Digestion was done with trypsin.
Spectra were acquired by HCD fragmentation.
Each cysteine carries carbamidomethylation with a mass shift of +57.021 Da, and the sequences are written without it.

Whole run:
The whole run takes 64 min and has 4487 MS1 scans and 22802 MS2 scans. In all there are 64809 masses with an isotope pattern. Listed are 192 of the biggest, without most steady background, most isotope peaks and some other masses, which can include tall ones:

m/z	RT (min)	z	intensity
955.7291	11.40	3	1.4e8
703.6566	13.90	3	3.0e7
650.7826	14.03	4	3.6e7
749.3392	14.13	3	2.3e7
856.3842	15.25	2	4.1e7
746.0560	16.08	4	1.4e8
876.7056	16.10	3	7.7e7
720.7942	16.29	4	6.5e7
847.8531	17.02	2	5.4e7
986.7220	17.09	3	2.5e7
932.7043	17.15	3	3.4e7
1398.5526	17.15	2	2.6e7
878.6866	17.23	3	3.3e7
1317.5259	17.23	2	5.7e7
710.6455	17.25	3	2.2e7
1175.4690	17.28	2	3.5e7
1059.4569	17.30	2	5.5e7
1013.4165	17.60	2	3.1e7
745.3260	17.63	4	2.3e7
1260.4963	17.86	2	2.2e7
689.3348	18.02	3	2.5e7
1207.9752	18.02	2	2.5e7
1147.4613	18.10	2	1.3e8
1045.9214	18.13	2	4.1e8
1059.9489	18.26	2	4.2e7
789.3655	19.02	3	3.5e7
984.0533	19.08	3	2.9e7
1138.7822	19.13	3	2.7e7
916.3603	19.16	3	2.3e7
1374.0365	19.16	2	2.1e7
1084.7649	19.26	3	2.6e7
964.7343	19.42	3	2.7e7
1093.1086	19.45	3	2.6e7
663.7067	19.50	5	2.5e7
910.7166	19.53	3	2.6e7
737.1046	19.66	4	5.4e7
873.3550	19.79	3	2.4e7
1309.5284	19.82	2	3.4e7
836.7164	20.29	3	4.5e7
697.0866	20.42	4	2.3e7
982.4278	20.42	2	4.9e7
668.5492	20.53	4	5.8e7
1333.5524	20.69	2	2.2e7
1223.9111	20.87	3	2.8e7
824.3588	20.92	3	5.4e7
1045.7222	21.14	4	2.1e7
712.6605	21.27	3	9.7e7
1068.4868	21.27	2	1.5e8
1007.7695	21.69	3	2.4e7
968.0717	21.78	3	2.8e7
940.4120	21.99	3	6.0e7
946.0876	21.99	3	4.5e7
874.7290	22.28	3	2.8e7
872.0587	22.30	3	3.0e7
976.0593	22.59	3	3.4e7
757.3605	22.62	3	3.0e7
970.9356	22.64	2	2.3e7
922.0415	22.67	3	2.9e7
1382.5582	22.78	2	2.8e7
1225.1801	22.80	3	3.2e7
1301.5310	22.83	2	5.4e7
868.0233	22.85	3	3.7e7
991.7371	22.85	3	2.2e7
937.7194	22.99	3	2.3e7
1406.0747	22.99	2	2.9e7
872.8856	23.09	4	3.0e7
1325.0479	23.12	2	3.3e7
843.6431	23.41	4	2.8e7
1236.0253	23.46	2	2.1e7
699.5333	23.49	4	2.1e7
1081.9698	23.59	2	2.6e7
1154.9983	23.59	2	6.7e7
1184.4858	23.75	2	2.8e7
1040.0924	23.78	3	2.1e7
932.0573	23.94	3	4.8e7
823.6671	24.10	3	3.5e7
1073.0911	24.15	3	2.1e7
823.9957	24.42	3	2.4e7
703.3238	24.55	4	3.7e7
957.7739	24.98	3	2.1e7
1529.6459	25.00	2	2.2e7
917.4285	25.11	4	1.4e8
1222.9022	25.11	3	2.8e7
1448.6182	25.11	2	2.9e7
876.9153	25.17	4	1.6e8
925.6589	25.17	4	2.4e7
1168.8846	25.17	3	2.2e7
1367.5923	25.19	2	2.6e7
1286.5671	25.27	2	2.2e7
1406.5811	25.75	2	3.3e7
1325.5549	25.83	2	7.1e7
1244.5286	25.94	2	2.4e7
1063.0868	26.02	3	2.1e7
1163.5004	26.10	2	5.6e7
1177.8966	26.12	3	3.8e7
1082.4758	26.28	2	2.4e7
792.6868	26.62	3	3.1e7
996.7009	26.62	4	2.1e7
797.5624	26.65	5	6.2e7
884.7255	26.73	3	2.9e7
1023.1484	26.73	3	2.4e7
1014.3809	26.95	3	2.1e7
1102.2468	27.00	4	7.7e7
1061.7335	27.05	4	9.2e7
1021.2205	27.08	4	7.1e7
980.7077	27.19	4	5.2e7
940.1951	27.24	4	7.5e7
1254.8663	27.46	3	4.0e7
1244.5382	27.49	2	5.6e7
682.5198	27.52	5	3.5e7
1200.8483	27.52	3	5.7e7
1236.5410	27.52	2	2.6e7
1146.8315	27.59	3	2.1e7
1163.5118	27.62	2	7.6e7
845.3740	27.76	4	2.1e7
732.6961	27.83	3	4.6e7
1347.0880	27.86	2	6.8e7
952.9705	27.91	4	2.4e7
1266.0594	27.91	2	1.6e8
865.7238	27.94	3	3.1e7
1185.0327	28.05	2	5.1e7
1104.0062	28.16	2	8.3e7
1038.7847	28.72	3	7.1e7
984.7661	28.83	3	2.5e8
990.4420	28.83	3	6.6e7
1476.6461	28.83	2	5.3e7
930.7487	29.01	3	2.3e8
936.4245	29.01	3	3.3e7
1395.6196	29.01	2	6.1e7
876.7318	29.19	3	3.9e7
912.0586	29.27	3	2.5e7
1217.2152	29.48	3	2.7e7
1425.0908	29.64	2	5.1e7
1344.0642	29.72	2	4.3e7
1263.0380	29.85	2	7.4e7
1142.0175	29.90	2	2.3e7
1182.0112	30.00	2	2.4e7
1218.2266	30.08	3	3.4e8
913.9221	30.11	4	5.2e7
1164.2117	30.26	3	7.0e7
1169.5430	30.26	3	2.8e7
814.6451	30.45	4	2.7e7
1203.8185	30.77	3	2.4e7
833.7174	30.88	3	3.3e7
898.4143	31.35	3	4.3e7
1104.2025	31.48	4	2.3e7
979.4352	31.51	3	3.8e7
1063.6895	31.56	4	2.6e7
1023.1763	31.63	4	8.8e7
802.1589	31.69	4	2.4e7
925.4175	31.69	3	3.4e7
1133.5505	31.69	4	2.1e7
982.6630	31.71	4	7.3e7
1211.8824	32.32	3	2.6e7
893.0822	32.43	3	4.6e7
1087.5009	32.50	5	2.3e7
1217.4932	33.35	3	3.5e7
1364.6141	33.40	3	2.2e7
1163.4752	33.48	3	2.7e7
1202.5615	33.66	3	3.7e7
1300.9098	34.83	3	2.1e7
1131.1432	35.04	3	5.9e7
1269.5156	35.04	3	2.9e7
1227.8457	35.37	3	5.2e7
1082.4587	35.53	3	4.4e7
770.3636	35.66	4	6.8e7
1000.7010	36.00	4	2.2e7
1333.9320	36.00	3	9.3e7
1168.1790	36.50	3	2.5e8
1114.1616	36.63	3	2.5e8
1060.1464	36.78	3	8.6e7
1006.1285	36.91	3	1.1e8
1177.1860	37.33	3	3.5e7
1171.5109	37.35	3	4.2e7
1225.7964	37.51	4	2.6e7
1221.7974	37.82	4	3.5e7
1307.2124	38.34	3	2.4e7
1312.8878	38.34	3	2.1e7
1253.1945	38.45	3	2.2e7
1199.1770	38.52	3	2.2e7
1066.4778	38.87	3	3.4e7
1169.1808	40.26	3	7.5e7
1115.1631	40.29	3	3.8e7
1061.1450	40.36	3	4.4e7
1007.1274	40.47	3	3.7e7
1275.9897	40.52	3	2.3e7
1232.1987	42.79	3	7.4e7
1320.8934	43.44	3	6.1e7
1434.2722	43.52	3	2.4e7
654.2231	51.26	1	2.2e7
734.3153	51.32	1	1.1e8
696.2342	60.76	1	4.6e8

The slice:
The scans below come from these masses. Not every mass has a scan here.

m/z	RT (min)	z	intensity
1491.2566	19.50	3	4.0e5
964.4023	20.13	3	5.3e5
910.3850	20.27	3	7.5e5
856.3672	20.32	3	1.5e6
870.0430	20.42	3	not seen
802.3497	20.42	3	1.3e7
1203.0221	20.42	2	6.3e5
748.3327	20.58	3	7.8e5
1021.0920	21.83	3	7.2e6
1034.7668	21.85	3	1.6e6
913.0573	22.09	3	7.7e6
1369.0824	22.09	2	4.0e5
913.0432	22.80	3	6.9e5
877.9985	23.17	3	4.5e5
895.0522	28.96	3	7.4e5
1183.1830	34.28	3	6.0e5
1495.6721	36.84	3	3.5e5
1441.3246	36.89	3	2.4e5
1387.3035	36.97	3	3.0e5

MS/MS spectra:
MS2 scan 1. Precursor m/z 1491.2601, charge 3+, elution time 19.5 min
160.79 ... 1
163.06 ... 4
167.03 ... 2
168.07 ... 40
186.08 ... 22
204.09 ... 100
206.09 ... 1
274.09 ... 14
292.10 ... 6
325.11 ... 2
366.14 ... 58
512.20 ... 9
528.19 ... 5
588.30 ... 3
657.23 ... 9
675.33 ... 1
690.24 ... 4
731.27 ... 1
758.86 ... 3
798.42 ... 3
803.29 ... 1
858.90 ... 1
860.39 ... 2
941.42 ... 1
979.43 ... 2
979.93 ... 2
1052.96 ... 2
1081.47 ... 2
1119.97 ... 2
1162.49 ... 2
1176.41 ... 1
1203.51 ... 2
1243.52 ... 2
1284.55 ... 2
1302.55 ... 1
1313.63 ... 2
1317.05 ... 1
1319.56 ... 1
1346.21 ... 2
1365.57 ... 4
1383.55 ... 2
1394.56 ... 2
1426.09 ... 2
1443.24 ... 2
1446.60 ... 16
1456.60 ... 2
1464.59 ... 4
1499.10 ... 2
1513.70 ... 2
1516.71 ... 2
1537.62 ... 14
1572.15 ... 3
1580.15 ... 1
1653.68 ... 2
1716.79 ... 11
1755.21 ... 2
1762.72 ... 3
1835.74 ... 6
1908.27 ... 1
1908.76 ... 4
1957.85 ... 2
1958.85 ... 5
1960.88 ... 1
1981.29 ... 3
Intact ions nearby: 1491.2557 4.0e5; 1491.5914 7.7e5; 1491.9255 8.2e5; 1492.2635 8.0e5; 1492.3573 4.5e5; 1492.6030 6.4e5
Peak annotations: none
Proposed peptides: no peptide assigned

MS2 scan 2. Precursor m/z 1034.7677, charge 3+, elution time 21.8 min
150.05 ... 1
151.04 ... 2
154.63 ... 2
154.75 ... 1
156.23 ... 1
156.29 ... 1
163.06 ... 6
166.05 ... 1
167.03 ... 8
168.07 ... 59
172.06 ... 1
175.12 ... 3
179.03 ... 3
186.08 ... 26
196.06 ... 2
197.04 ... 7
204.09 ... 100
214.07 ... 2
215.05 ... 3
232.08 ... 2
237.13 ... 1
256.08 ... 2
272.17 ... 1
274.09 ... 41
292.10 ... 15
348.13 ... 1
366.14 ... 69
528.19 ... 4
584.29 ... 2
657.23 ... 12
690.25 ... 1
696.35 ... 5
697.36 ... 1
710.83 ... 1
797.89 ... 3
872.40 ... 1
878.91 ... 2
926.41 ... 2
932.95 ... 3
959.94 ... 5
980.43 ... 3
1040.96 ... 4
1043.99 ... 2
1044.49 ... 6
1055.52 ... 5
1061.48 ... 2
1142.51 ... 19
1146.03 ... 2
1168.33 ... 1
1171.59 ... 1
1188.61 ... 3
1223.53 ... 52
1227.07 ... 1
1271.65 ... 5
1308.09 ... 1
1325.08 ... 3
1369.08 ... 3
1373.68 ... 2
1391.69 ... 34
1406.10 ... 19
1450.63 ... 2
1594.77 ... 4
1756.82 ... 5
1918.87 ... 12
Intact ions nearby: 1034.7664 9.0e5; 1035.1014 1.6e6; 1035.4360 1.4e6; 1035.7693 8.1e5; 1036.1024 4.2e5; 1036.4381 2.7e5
Peak annotations:
mz,ion
175.12,y1+ +R
584.29,y5+
697.36,y6+ +L
168.07,HexNAc-2H2O oxonium
186.08,HexNAc-H2O oxonium
204.09,HexNAc oxonium
274.09,NeuAc-H2O oxonium
292.10,NeuAc oxonium
366.14,HexHexNAc oxonium
528.19,Hex2HexNAc oxonium
657.23,HexHexNAcNeuAc oxonium
696.35,Y1++
797.89,Y2++
878.91,Y3++
959.94,Y4++
1040.96,Y5++
1188.61,Y0+
1391.69,Y1+
1594.77,Y2+
1756.82,Y3+
1918.87,Y4+
Proposed peptides:
1. LN[Glycan:HexNAc4Hex5NeuAc1]YTLSQGHR	90%

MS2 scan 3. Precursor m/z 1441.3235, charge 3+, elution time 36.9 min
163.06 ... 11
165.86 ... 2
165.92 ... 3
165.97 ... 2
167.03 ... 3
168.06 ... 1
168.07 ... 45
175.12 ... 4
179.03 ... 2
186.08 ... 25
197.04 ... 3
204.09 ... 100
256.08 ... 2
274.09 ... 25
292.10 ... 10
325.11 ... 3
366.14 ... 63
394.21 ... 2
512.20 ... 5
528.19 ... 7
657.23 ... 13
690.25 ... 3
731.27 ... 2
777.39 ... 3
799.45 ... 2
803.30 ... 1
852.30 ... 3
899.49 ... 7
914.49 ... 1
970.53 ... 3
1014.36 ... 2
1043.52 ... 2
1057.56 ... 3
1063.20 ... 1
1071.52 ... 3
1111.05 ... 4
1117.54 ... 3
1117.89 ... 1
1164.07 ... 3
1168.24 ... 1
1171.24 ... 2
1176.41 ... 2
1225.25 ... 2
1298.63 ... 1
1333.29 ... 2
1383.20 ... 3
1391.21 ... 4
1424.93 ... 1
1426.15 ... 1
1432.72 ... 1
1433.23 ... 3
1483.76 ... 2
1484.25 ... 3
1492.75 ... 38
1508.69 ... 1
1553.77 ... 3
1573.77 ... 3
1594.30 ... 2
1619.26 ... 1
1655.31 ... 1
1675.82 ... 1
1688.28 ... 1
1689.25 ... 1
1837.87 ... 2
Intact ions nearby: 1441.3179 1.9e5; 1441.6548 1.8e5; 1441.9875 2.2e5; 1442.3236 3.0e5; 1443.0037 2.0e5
Peak annotations: none
Proposed peptides: no peptide assigned

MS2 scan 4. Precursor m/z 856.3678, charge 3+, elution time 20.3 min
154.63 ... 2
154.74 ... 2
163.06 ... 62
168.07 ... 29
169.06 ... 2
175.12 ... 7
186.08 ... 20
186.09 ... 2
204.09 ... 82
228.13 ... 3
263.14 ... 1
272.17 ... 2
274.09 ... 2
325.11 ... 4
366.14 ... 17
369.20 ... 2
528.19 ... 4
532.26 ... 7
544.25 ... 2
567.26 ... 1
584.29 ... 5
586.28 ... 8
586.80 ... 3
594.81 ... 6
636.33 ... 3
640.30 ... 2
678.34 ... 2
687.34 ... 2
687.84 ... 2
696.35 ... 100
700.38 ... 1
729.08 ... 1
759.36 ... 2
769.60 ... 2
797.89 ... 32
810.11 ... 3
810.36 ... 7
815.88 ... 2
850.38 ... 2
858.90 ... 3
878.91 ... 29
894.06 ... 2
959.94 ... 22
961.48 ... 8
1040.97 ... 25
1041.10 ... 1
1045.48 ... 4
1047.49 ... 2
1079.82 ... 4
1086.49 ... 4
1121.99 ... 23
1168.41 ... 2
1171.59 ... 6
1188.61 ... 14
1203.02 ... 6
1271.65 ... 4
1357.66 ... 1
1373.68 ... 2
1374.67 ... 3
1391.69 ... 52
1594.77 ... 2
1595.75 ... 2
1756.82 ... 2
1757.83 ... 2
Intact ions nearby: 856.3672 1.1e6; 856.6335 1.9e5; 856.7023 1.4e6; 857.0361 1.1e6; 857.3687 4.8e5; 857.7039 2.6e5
Peak annotations:
mz,ion
175.12,y1+ +R
369.20,y3+ +GH
584.29,y5+ +SQ
961.48,y8+ +YTL
228.13,b2+ +LN
567.26,y5-NH3+
168.07,HexNAc-2H2O oxonium
186.08,HexNAc-H2O oxonium
204.09,HexNAc oxonium
366.14,HexHexNAc oxonium
528.19,Hex2HexNAc oxonium
532.26,Y2+++
586.28,Y3+++
594.81,Y0++
640.30,Y4+++
696.35,Y1++
797.89,Y2++
878.91,Y3++
959.94,Y4++
1040.97,Y5++
1188.61,Y0+
1391.69,Y1+
1594.77,Y2+
1756.82,Y3+
186.09,internal-QG
1757.83,Y3+ M+1
Proposed peptides:
1. LN[Glycan:HexNAc2Hex6]YTLSQGHR	90%

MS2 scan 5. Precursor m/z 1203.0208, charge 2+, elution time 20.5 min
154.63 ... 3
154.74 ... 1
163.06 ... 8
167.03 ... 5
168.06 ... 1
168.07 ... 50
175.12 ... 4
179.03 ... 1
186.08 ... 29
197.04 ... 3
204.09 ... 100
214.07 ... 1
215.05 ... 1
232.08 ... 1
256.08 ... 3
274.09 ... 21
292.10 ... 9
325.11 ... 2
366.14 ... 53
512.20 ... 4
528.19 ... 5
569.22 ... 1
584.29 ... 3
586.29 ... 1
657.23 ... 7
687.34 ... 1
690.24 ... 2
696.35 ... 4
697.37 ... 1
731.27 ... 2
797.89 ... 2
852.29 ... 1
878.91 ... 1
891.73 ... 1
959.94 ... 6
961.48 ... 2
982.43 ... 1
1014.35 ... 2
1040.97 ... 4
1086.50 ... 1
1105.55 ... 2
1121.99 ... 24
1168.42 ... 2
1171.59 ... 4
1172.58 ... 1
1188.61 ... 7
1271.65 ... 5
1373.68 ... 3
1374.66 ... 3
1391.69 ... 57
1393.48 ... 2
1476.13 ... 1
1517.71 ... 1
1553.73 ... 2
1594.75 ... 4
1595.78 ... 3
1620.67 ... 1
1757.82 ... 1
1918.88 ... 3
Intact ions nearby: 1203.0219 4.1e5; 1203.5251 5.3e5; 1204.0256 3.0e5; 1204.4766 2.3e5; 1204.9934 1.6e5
Peak annotations:
mz,ion
175.12,y1+ +R
584.29,y5+
697.37,y6+ +L
961.48,y8+ +YT
168.07,HexNAc-2H2O oxonium
186.08,HexNAc-H2O oxonium
204.09,HexNAc oxonium
366.14,HexHexNAc oxonium
528.19,Hex2HexNAc oxonium
696.35,Y1++
797.89,Y2++
878.91,Y3++
959.94,Y4++
1040.97,Y5++
1188.61,Y0+
1391.69,Y1+
1594.75,Y2+
1918.88,Y4+
Proposed peptides:
1. LNYTLSQGHR with an N-glycan of about 1216 Da, composition not settled	90%

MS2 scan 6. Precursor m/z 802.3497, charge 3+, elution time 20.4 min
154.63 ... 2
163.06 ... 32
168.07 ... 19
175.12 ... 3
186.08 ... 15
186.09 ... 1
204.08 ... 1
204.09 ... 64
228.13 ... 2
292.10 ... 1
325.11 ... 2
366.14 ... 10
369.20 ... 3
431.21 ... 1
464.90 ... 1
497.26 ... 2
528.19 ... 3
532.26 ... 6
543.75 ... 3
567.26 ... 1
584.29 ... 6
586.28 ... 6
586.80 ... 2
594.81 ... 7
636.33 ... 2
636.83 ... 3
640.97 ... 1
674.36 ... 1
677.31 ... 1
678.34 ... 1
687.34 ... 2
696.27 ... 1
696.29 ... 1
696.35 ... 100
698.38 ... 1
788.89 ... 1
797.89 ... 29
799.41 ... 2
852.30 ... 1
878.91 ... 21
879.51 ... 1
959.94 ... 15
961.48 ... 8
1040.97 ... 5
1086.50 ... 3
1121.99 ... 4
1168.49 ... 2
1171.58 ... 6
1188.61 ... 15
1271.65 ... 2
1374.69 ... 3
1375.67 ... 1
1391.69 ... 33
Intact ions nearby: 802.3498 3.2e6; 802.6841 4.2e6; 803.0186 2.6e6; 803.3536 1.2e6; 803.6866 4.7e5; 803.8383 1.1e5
Peak annotations:
mz,ion
175.12,y1+ +R
369.20,y3+ +GH
497.26,y4+ +Q
584.29,y5+ +S
961.48,y8+ +YTL
228.13,b2+ +LN
567.26,y5-NH3+
168.07,HexNAc-2H2O oxonium
186.08,HexNAc-H2O oxonium
204.09,HexNAc oxonium
366.14,HexHexNAc oxonium
528.19,Hex2HexNAc oxonium
532.26,Y2+++
586.28,Y3+++
594.81,Y0++
696.35,Y1++
797.89,Y2++
878.91,Y3++
959.94,Y4++
1040.97,Y5++
1188.61,Y0+
1391.69,Y1+
186.09,internal-QG
Proposed peptides:
1. LN[Glycan:HexNAc2Hex5]YTLSQGHR	90%

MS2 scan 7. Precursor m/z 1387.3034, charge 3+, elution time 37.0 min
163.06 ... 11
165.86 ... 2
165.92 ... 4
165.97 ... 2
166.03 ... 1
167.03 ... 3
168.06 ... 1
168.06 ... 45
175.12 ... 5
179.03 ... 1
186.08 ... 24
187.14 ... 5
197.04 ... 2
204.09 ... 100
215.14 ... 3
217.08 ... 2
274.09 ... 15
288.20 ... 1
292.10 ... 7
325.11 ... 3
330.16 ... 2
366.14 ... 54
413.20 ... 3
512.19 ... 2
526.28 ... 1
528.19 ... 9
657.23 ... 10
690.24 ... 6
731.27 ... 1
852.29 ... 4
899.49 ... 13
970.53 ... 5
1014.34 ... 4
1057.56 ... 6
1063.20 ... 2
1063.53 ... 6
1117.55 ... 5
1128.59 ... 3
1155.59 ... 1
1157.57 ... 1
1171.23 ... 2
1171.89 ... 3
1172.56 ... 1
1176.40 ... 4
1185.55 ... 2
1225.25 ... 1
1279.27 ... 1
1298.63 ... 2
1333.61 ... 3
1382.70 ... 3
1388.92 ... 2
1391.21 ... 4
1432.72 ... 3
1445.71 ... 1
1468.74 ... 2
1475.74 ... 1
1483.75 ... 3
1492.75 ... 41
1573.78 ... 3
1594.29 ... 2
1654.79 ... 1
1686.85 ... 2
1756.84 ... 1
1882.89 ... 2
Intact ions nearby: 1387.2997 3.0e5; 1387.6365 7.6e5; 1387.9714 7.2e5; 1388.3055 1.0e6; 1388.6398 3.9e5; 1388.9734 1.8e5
Peak annotations:
mz,ion
175.12,y1+ +R
288.20,y2+ +L
899.49,y8+
970.53,y9+ +A
1057.56,y10+ +S
1128.59,y11+ +A
215.14,b2+ +TL
1185.55,b11+
1298.63,b12+ +L
1468.74,b14+ +GL
413.20,b4-H2O+
526.28,b5-H2O+
187.14,a2+
168.06,HexNAc-2H2O oxonium
186.08,HexNAc-H2O oxonium
204.09,HexNAc oxonium
366.14,HexHexNAc oxonium
528.19,Hex2HexNAc oxonium
1063.20,Y2+++
1171.23,Y4+++
1225.25,Y5+++
1391.21,Y0++
1492.75,Y1++
1594.29,Y2++
217.08,internal-SE
330.16,internal-LSE
1063.53,Y2+++ M+1
Proposed peptides:
1. TLSELMSQTGHLGLANASAPSGEQLLR with an N-glycan of about 1378 Da, composition not settled	90%

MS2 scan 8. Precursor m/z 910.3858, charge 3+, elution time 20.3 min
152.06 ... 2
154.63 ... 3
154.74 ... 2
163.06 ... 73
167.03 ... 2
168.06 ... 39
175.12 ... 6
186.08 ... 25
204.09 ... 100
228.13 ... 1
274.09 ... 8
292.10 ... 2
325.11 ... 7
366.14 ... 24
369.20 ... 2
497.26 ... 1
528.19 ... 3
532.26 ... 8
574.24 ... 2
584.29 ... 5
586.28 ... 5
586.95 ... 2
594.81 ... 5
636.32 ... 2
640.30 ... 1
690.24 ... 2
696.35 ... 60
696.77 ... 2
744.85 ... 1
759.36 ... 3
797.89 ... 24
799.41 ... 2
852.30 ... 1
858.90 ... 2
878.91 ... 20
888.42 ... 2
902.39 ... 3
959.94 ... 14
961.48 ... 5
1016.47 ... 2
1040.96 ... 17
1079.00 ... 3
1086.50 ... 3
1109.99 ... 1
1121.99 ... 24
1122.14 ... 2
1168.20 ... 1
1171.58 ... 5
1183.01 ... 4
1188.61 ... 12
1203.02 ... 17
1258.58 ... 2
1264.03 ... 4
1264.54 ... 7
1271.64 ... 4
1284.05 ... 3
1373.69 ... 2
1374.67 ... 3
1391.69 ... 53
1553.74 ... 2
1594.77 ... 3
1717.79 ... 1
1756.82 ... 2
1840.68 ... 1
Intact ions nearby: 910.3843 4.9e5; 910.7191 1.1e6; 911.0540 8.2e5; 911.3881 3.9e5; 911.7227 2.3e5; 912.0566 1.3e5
Peak annotations:
mz,ion
175.12,y1+ +R
369.20,y3+ +GH
497.26,y4+ +Q
584.29,y5+ +S
961.48,y8+ +YTL
228.13,b2+ +LN
168.06,HexNAc-2H2O oxonium
186.08,HexNAc-H2O oxonium
204.09,HexNAc oxonium
366.14,HexHexNAc oxonium
528.19,Hex2HexNAc oxonium
532.26,Y2+++
586.28,Y3+++
594.81,Y0++
640.30,Y4+++
696.35,Y1++
797.89,Y2++
878.91,Y3++
959.94,Y4++
1040.96,Y5++
1188.61,Y0+
1391.69,Y1+
1594.77,Y2+
1756.82,Y3+
Proposed peptides:
1. LNYTLSQGHR, glycosylated (about 1541 Da of glycan, composition uncertain)	90%

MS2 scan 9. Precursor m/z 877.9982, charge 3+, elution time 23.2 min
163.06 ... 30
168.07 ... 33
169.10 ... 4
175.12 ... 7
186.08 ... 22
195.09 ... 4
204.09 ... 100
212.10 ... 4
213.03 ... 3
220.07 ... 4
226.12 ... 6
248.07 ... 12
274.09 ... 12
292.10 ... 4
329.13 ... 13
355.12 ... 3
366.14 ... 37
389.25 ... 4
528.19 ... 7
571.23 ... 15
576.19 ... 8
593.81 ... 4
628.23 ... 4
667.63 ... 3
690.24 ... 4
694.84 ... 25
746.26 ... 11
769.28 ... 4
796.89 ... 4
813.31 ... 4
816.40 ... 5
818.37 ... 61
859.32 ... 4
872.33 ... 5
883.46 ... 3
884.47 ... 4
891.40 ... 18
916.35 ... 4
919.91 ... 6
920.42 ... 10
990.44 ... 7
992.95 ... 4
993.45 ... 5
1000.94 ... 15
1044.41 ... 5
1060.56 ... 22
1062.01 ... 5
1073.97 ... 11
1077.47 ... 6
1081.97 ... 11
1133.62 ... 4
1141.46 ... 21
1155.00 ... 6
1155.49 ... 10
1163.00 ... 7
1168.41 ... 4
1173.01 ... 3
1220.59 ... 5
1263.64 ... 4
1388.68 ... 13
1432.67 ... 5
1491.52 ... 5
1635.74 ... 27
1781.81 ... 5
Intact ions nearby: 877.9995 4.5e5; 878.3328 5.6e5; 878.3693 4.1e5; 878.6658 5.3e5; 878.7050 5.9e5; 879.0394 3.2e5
Peak annotations:
mz,ion
769.28,y6+
916.35,y7+ +F
1044.41,y9+ +GA
1141.46,y10+ +P
571.23,y10++
195.09,b2+ +GH
355.12,b3+ +C
628.23,b5+ +LC
813.31,b7+ +GQ
1491.52,b12+
746.26,b12++
872.33,p-NH3+++
Proposed peptides:
1. GHCLCGQCQCTEPGAFGEM[Oxidation]CEK	90%

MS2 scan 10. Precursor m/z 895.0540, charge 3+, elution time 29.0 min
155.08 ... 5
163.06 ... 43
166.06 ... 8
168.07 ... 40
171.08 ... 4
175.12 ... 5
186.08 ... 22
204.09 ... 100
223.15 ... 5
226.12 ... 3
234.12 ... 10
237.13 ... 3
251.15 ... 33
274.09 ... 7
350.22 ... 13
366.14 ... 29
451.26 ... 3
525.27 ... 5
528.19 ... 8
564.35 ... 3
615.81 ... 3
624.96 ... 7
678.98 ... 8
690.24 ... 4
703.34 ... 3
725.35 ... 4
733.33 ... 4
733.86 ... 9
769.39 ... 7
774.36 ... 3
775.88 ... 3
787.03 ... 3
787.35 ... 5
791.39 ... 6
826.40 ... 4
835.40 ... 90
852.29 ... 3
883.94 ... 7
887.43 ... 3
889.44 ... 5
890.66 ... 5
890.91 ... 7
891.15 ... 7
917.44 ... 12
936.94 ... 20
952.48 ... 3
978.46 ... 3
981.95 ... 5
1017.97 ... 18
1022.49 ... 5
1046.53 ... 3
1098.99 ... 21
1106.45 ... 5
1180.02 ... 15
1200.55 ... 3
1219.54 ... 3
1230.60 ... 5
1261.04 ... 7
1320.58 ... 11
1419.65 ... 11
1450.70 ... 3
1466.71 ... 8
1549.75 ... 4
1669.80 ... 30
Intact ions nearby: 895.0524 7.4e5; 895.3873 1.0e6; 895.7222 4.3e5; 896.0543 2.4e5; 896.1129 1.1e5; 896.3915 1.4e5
Peak annotations:
mz,ion
175.12,y1+ +R
251.15,b2+ +LH
350.22,b3+ +V
451.26,b4+ +T
564.35,b5+ +L
223.15,a2+
168.07,HexNAc-2H2O oxonium
186.08,HexNAc-H2O oxonium
204.09,HexNAc oxonium
366.14,HexHexNAc oxonium
528.19,Hex2HexNAc oxonium
624.96,Y2+++
678.98,Y3+++
733.86,Y0++
835.40,Y1++
936.94,Y2++
1017.97,Y3++
1098.99,Y4++
1180.02,Y5++
1466.71,Y0+
1669.80,Y1+
237.13,internal-HV
Proposed peptides:
1. LHVTLYN[Glycan:HexNAc2Hex5]CSFGR	90%

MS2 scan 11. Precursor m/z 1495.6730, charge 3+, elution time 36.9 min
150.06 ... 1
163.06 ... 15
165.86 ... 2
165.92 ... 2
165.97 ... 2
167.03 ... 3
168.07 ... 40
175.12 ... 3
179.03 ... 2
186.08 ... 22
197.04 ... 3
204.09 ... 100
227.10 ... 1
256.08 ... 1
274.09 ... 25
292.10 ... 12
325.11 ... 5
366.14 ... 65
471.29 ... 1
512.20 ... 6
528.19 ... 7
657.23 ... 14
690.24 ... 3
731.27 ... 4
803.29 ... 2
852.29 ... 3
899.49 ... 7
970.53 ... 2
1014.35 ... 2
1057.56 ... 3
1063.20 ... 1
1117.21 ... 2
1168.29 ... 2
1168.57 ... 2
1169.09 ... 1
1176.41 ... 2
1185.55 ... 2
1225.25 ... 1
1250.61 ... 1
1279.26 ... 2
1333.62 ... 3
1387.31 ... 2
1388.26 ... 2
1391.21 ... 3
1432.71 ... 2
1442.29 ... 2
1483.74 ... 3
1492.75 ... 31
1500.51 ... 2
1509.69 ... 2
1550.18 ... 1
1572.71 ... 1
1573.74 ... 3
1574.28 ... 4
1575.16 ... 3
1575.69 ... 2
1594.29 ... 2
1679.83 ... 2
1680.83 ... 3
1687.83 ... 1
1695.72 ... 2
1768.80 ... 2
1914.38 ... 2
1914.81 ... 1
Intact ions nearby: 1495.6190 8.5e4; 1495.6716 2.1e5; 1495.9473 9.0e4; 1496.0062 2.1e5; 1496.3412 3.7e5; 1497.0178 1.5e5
Peak annotations: none
Proposed peptides: unassigned

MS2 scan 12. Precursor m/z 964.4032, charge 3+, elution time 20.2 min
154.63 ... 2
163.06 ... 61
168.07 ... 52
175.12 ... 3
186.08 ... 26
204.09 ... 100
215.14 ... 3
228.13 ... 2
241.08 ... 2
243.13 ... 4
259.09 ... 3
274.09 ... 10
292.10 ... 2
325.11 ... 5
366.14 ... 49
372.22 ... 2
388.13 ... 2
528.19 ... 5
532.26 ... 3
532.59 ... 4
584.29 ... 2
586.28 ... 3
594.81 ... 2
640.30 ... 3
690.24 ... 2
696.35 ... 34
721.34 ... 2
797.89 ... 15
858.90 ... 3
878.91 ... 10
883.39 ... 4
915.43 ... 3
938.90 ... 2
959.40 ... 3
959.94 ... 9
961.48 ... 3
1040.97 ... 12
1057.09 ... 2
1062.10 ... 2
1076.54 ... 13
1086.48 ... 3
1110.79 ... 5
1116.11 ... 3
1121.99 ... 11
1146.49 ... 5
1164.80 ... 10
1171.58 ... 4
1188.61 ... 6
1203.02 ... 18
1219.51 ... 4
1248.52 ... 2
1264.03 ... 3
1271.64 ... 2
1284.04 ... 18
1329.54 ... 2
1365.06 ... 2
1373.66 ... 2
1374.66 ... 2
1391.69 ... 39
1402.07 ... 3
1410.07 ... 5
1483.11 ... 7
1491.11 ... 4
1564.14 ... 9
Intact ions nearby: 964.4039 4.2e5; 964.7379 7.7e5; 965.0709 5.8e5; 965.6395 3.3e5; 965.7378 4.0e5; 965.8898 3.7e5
Peak annotations:
mz,ion
175.12,y1+ +R
584.29,y5+
961.48,y8+ +YTL
228.13,b2+ +LN
168.07,HexNAc-2H2O oxonium
186.08,HexNAc-H2O oxonium
204.09,HexNAc oxonium
366.14,HexHexNAc oxonium
528.19,Hex2HexNAc oxonium
532.26,Y2+++
586.28,Y3+++
594.81,Y0++
640.30,Y4+++
696.35,Y1++
797.89,Y2++
878.91,Y3++
959.94,Y4++
1040.97,Y5++
1188.61,Y0+
1391.69,Y1+
215.14,internal-TL
532.59,Y2+++ M+1
Proposed peptides:
1. LNYTLSQGHR plus an N-glycan near 1703 Da; its composition is open	90%

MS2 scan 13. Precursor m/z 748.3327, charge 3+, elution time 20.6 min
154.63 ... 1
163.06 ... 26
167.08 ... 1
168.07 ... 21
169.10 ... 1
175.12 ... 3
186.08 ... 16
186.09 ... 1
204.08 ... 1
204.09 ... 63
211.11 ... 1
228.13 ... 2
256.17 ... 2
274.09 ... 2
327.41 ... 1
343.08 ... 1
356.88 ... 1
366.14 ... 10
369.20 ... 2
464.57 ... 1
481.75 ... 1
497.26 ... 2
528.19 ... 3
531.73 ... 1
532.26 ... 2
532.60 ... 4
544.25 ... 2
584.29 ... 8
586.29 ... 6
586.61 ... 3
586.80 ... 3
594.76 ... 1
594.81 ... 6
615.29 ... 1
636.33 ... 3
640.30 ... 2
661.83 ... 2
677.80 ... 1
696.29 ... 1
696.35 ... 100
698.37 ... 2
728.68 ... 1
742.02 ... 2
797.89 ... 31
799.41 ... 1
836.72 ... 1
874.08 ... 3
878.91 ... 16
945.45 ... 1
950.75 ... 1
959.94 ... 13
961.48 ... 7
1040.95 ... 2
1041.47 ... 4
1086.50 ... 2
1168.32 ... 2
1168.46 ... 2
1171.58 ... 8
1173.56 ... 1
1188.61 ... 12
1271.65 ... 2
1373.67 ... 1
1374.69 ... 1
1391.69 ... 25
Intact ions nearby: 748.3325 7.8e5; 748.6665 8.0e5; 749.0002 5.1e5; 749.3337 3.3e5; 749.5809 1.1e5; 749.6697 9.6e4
Peak annotations:
mz,ion
175.12,y1+ +R
369.20,y3+ +GH
497.26,y4+ +Q
584.29,y5+ +S
961.48,y8+ +YTL
228.13,b2+ +LN
211.11,b2-NH3+
168.07,HexNAc-2H2O oxonium
186.08,HexNAc-H2O oxonium
204.09,HexNAc oxonium
366.14,HexHexNAc oxonium
464.57,Y1+++
528.19,Hex2HexNAc oxonium
532.26,Y2+++
594.81,Y0++
640.30,Y4+++
696.35,Y1++
797.89,Y2++
878.91,Y3++
959.94,Y4++
1188.61,Y0+
1391.69,Y1+
186.09,internal-QG
Proposed peptides:
1. LN[Glycan:HexNAc2Hex4]YTLSQGHR	90%

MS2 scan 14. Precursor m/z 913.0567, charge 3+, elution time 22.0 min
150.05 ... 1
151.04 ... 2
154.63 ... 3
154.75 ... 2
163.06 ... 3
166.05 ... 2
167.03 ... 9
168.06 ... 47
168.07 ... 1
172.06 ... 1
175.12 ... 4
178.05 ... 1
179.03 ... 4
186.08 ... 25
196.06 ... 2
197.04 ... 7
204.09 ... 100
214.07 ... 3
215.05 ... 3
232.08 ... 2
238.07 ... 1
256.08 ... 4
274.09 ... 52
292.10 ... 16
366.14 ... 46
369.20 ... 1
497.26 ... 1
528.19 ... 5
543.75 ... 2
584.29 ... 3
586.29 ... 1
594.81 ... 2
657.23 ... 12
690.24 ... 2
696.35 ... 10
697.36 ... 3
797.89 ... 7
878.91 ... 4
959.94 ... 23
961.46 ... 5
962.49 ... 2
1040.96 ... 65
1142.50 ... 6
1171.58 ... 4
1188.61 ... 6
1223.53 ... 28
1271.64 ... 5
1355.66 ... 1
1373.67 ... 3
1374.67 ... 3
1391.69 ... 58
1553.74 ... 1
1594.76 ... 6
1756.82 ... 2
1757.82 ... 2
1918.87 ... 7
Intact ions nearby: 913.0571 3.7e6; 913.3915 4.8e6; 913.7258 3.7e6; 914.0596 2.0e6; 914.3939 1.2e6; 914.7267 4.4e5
Peak annotations:
mz,ion
175.12,y1+ +R
369.20,y3+ +GH
497.26,y4+ +Q
584.29,y5+ +S
168.06,HexNAc-2H2O oxonium
186.08,HexNAc-H2O oxonium
204.09,HexNAc oxonium
274.09,NeuAc-H2O oxonium
292.10,NeuAc oxonium
366.14,HexHexNAc oxonium
528.19,Hex2HexNAc oxonium
594.81,Y0++
657.23,HexHexNAcNeuAc oxonium
696.35,Y1++
797.89,Y2++
878.91,Y3++
959.94,Y4++
1040.96,Y5++
1188.61,Y0+
1391.69,Y1+
1594.76,Y2+
1756.82,Y3+
1918.87,Y4+
1757.82,Y3+ M+1
Proposed peptides:
1. LN[Glycan:HexNAc3Hex4NeuAc1]YTLSQGHR	90%

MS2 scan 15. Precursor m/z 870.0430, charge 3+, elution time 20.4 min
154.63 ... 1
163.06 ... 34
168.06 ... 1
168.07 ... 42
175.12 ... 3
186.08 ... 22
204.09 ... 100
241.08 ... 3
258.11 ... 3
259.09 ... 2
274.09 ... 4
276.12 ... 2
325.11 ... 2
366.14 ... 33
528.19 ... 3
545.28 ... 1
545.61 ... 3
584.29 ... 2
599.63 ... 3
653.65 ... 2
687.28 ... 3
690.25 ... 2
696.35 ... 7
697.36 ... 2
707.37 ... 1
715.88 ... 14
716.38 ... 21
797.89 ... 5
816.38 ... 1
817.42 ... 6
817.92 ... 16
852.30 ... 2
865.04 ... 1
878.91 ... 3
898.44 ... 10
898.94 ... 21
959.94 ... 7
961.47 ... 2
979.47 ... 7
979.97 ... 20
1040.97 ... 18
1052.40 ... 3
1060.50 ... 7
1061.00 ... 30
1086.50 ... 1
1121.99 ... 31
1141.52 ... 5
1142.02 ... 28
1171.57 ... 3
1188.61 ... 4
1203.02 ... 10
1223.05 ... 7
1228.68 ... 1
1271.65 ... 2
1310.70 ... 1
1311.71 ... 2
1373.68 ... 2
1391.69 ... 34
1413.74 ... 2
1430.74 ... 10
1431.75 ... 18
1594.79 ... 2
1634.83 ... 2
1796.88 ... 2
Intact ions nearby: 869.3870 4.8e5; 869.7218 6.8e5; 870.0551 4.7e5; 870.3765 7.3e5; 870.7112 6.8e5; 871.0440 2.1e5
Peak annotations:
mz,ion
175.12,y1+ +R
584.29,y5+
697.36,y6+ +L
961.47,y8+ +YT
168.07,HexNAc-2H2O oxonium
186.08,HexNAc-H2O oxonium
204.09,HexNAc oxonium
366.14,HexHexNAc oxonium
528.19,Hex2HexNAc oxonium
696.35,Y1++
797.89,Y2++
878.91,Y3++
959.94,Y4++
1040.97,Y5++
1188.61,Y0+
1391.69,Y1+
1594.79,Y2+
Proposed peptides:
1. LN[Glycan:HexNAc3Hex5]YTLSQGHR	90%

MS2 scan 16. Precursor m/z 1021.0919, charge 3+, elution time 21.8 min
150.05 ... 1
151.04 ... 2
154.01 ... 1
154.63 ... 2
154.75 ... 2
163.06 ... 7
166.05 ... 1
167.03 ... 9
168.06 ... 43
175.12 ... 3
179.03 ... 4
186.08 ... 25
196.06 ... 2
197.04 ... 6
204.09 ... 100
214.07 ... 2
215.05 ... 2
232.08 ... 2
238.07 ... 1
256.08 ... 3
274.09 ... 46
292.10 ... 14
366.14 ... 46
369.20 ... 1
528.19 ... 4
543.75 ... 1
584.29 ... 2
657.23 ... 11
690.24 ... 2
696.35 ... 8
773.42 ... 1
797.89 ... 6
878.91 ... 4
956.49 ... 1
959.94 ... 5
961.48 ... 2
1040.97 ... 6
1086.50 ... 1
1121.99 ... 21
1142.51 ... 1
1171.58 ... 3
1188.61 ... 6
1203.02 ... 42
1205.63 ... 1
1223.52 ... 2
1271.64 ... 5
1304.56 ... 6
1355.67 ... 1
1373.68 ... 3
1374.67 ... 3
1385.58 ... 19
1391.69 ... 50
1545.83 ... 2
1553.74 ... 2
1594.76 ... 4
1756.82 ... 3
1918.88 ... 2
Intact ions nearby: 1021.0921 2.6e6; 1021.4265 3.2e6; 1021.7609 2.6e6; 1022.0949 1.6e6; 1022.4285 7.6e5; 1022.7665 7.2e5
Peak annotations:
mz,ion
175.12,y1+ +R
369.20,y3+ +GH
584.29,y5+ +SQ
961.48,y8+ +YTL
168.06,HexNAc-2H2O oxonium
186.08,HexNAc-H2O oxonium
204.09,HexNAc oxonium
274.09,NeuAc-H2O oxonium
292.10,NeuAc oxonium
366.14,HexHexNAc oxonium
528.19,Hex2HexNAc oxonium
657.23,HexHexNAcNeuAc oxonium
696.35,Y1++
797.89,Y2++
878.91,Y3++
959.94,Y4++
1040.97,Y5++
1188.61,Y0+
1391.69,Y1+
1594.76,Y2+
1756.82,Y3+
1918.88,Y4+
Proposed peptides:
1. LN[Glycan:HexNAc3Hex6NeuAc1]YTLSQGHR	90%

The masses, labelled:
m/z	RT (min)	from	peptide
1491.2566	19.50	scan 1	no label
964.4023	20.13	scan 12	LNYTLSQGHR carrying about 1703 Da of N-glycan of unsettled composition
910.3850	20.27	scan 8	LNYTLSQGHR with an N-glycan of about 1541 Da, composition not settled
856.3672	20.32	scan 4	LN[Glycan:HexNAc2Hex6]YTLSQGHR
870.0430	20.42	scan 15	LN[Glycan:HexNAc3Hex5]YTLSQGHR
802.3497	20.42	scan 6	LN[Glycan:HexNAc2Hex5]YTLSQGHR
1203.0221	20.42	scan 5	LNYTLSQGHR, glycosylated (about 1216 Da of glycan, composition uncertain)
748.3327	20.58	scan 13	LN[Glycan:HexNAc2Hex4]YTLSQGHR
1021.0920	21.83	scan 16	LN[Glycan:HexNAc3Hex6NeuAc1]YTLSQGHR
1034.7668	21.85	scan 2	LN[Glycan:HexNAc4Hex5NeuAc1]YTLSQGHR
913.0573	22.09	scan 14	LN[Glycan:HexNAc3Hex4NeuAc1]YTLSQGHR
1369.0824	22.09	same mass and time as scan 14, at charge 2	LN[Glycan:HexNAc3Hex4NeuAc1]YTLSQGHR
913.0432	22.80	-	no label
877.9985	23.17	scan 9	GHCLCGQCQCTEPGAFGEM[Oxidation]CEK
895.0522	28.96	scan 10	LHVTLYN[Glycan:HexNAc2Hex5]CSFGR
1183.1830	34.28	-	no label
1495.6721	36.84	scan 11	no label
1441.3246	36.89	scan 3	no label
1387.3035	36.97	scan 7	TLSELMSQTGHLGLANASAPSGEQLLR carrying about 1378 Da of N-glycan of unsettled composition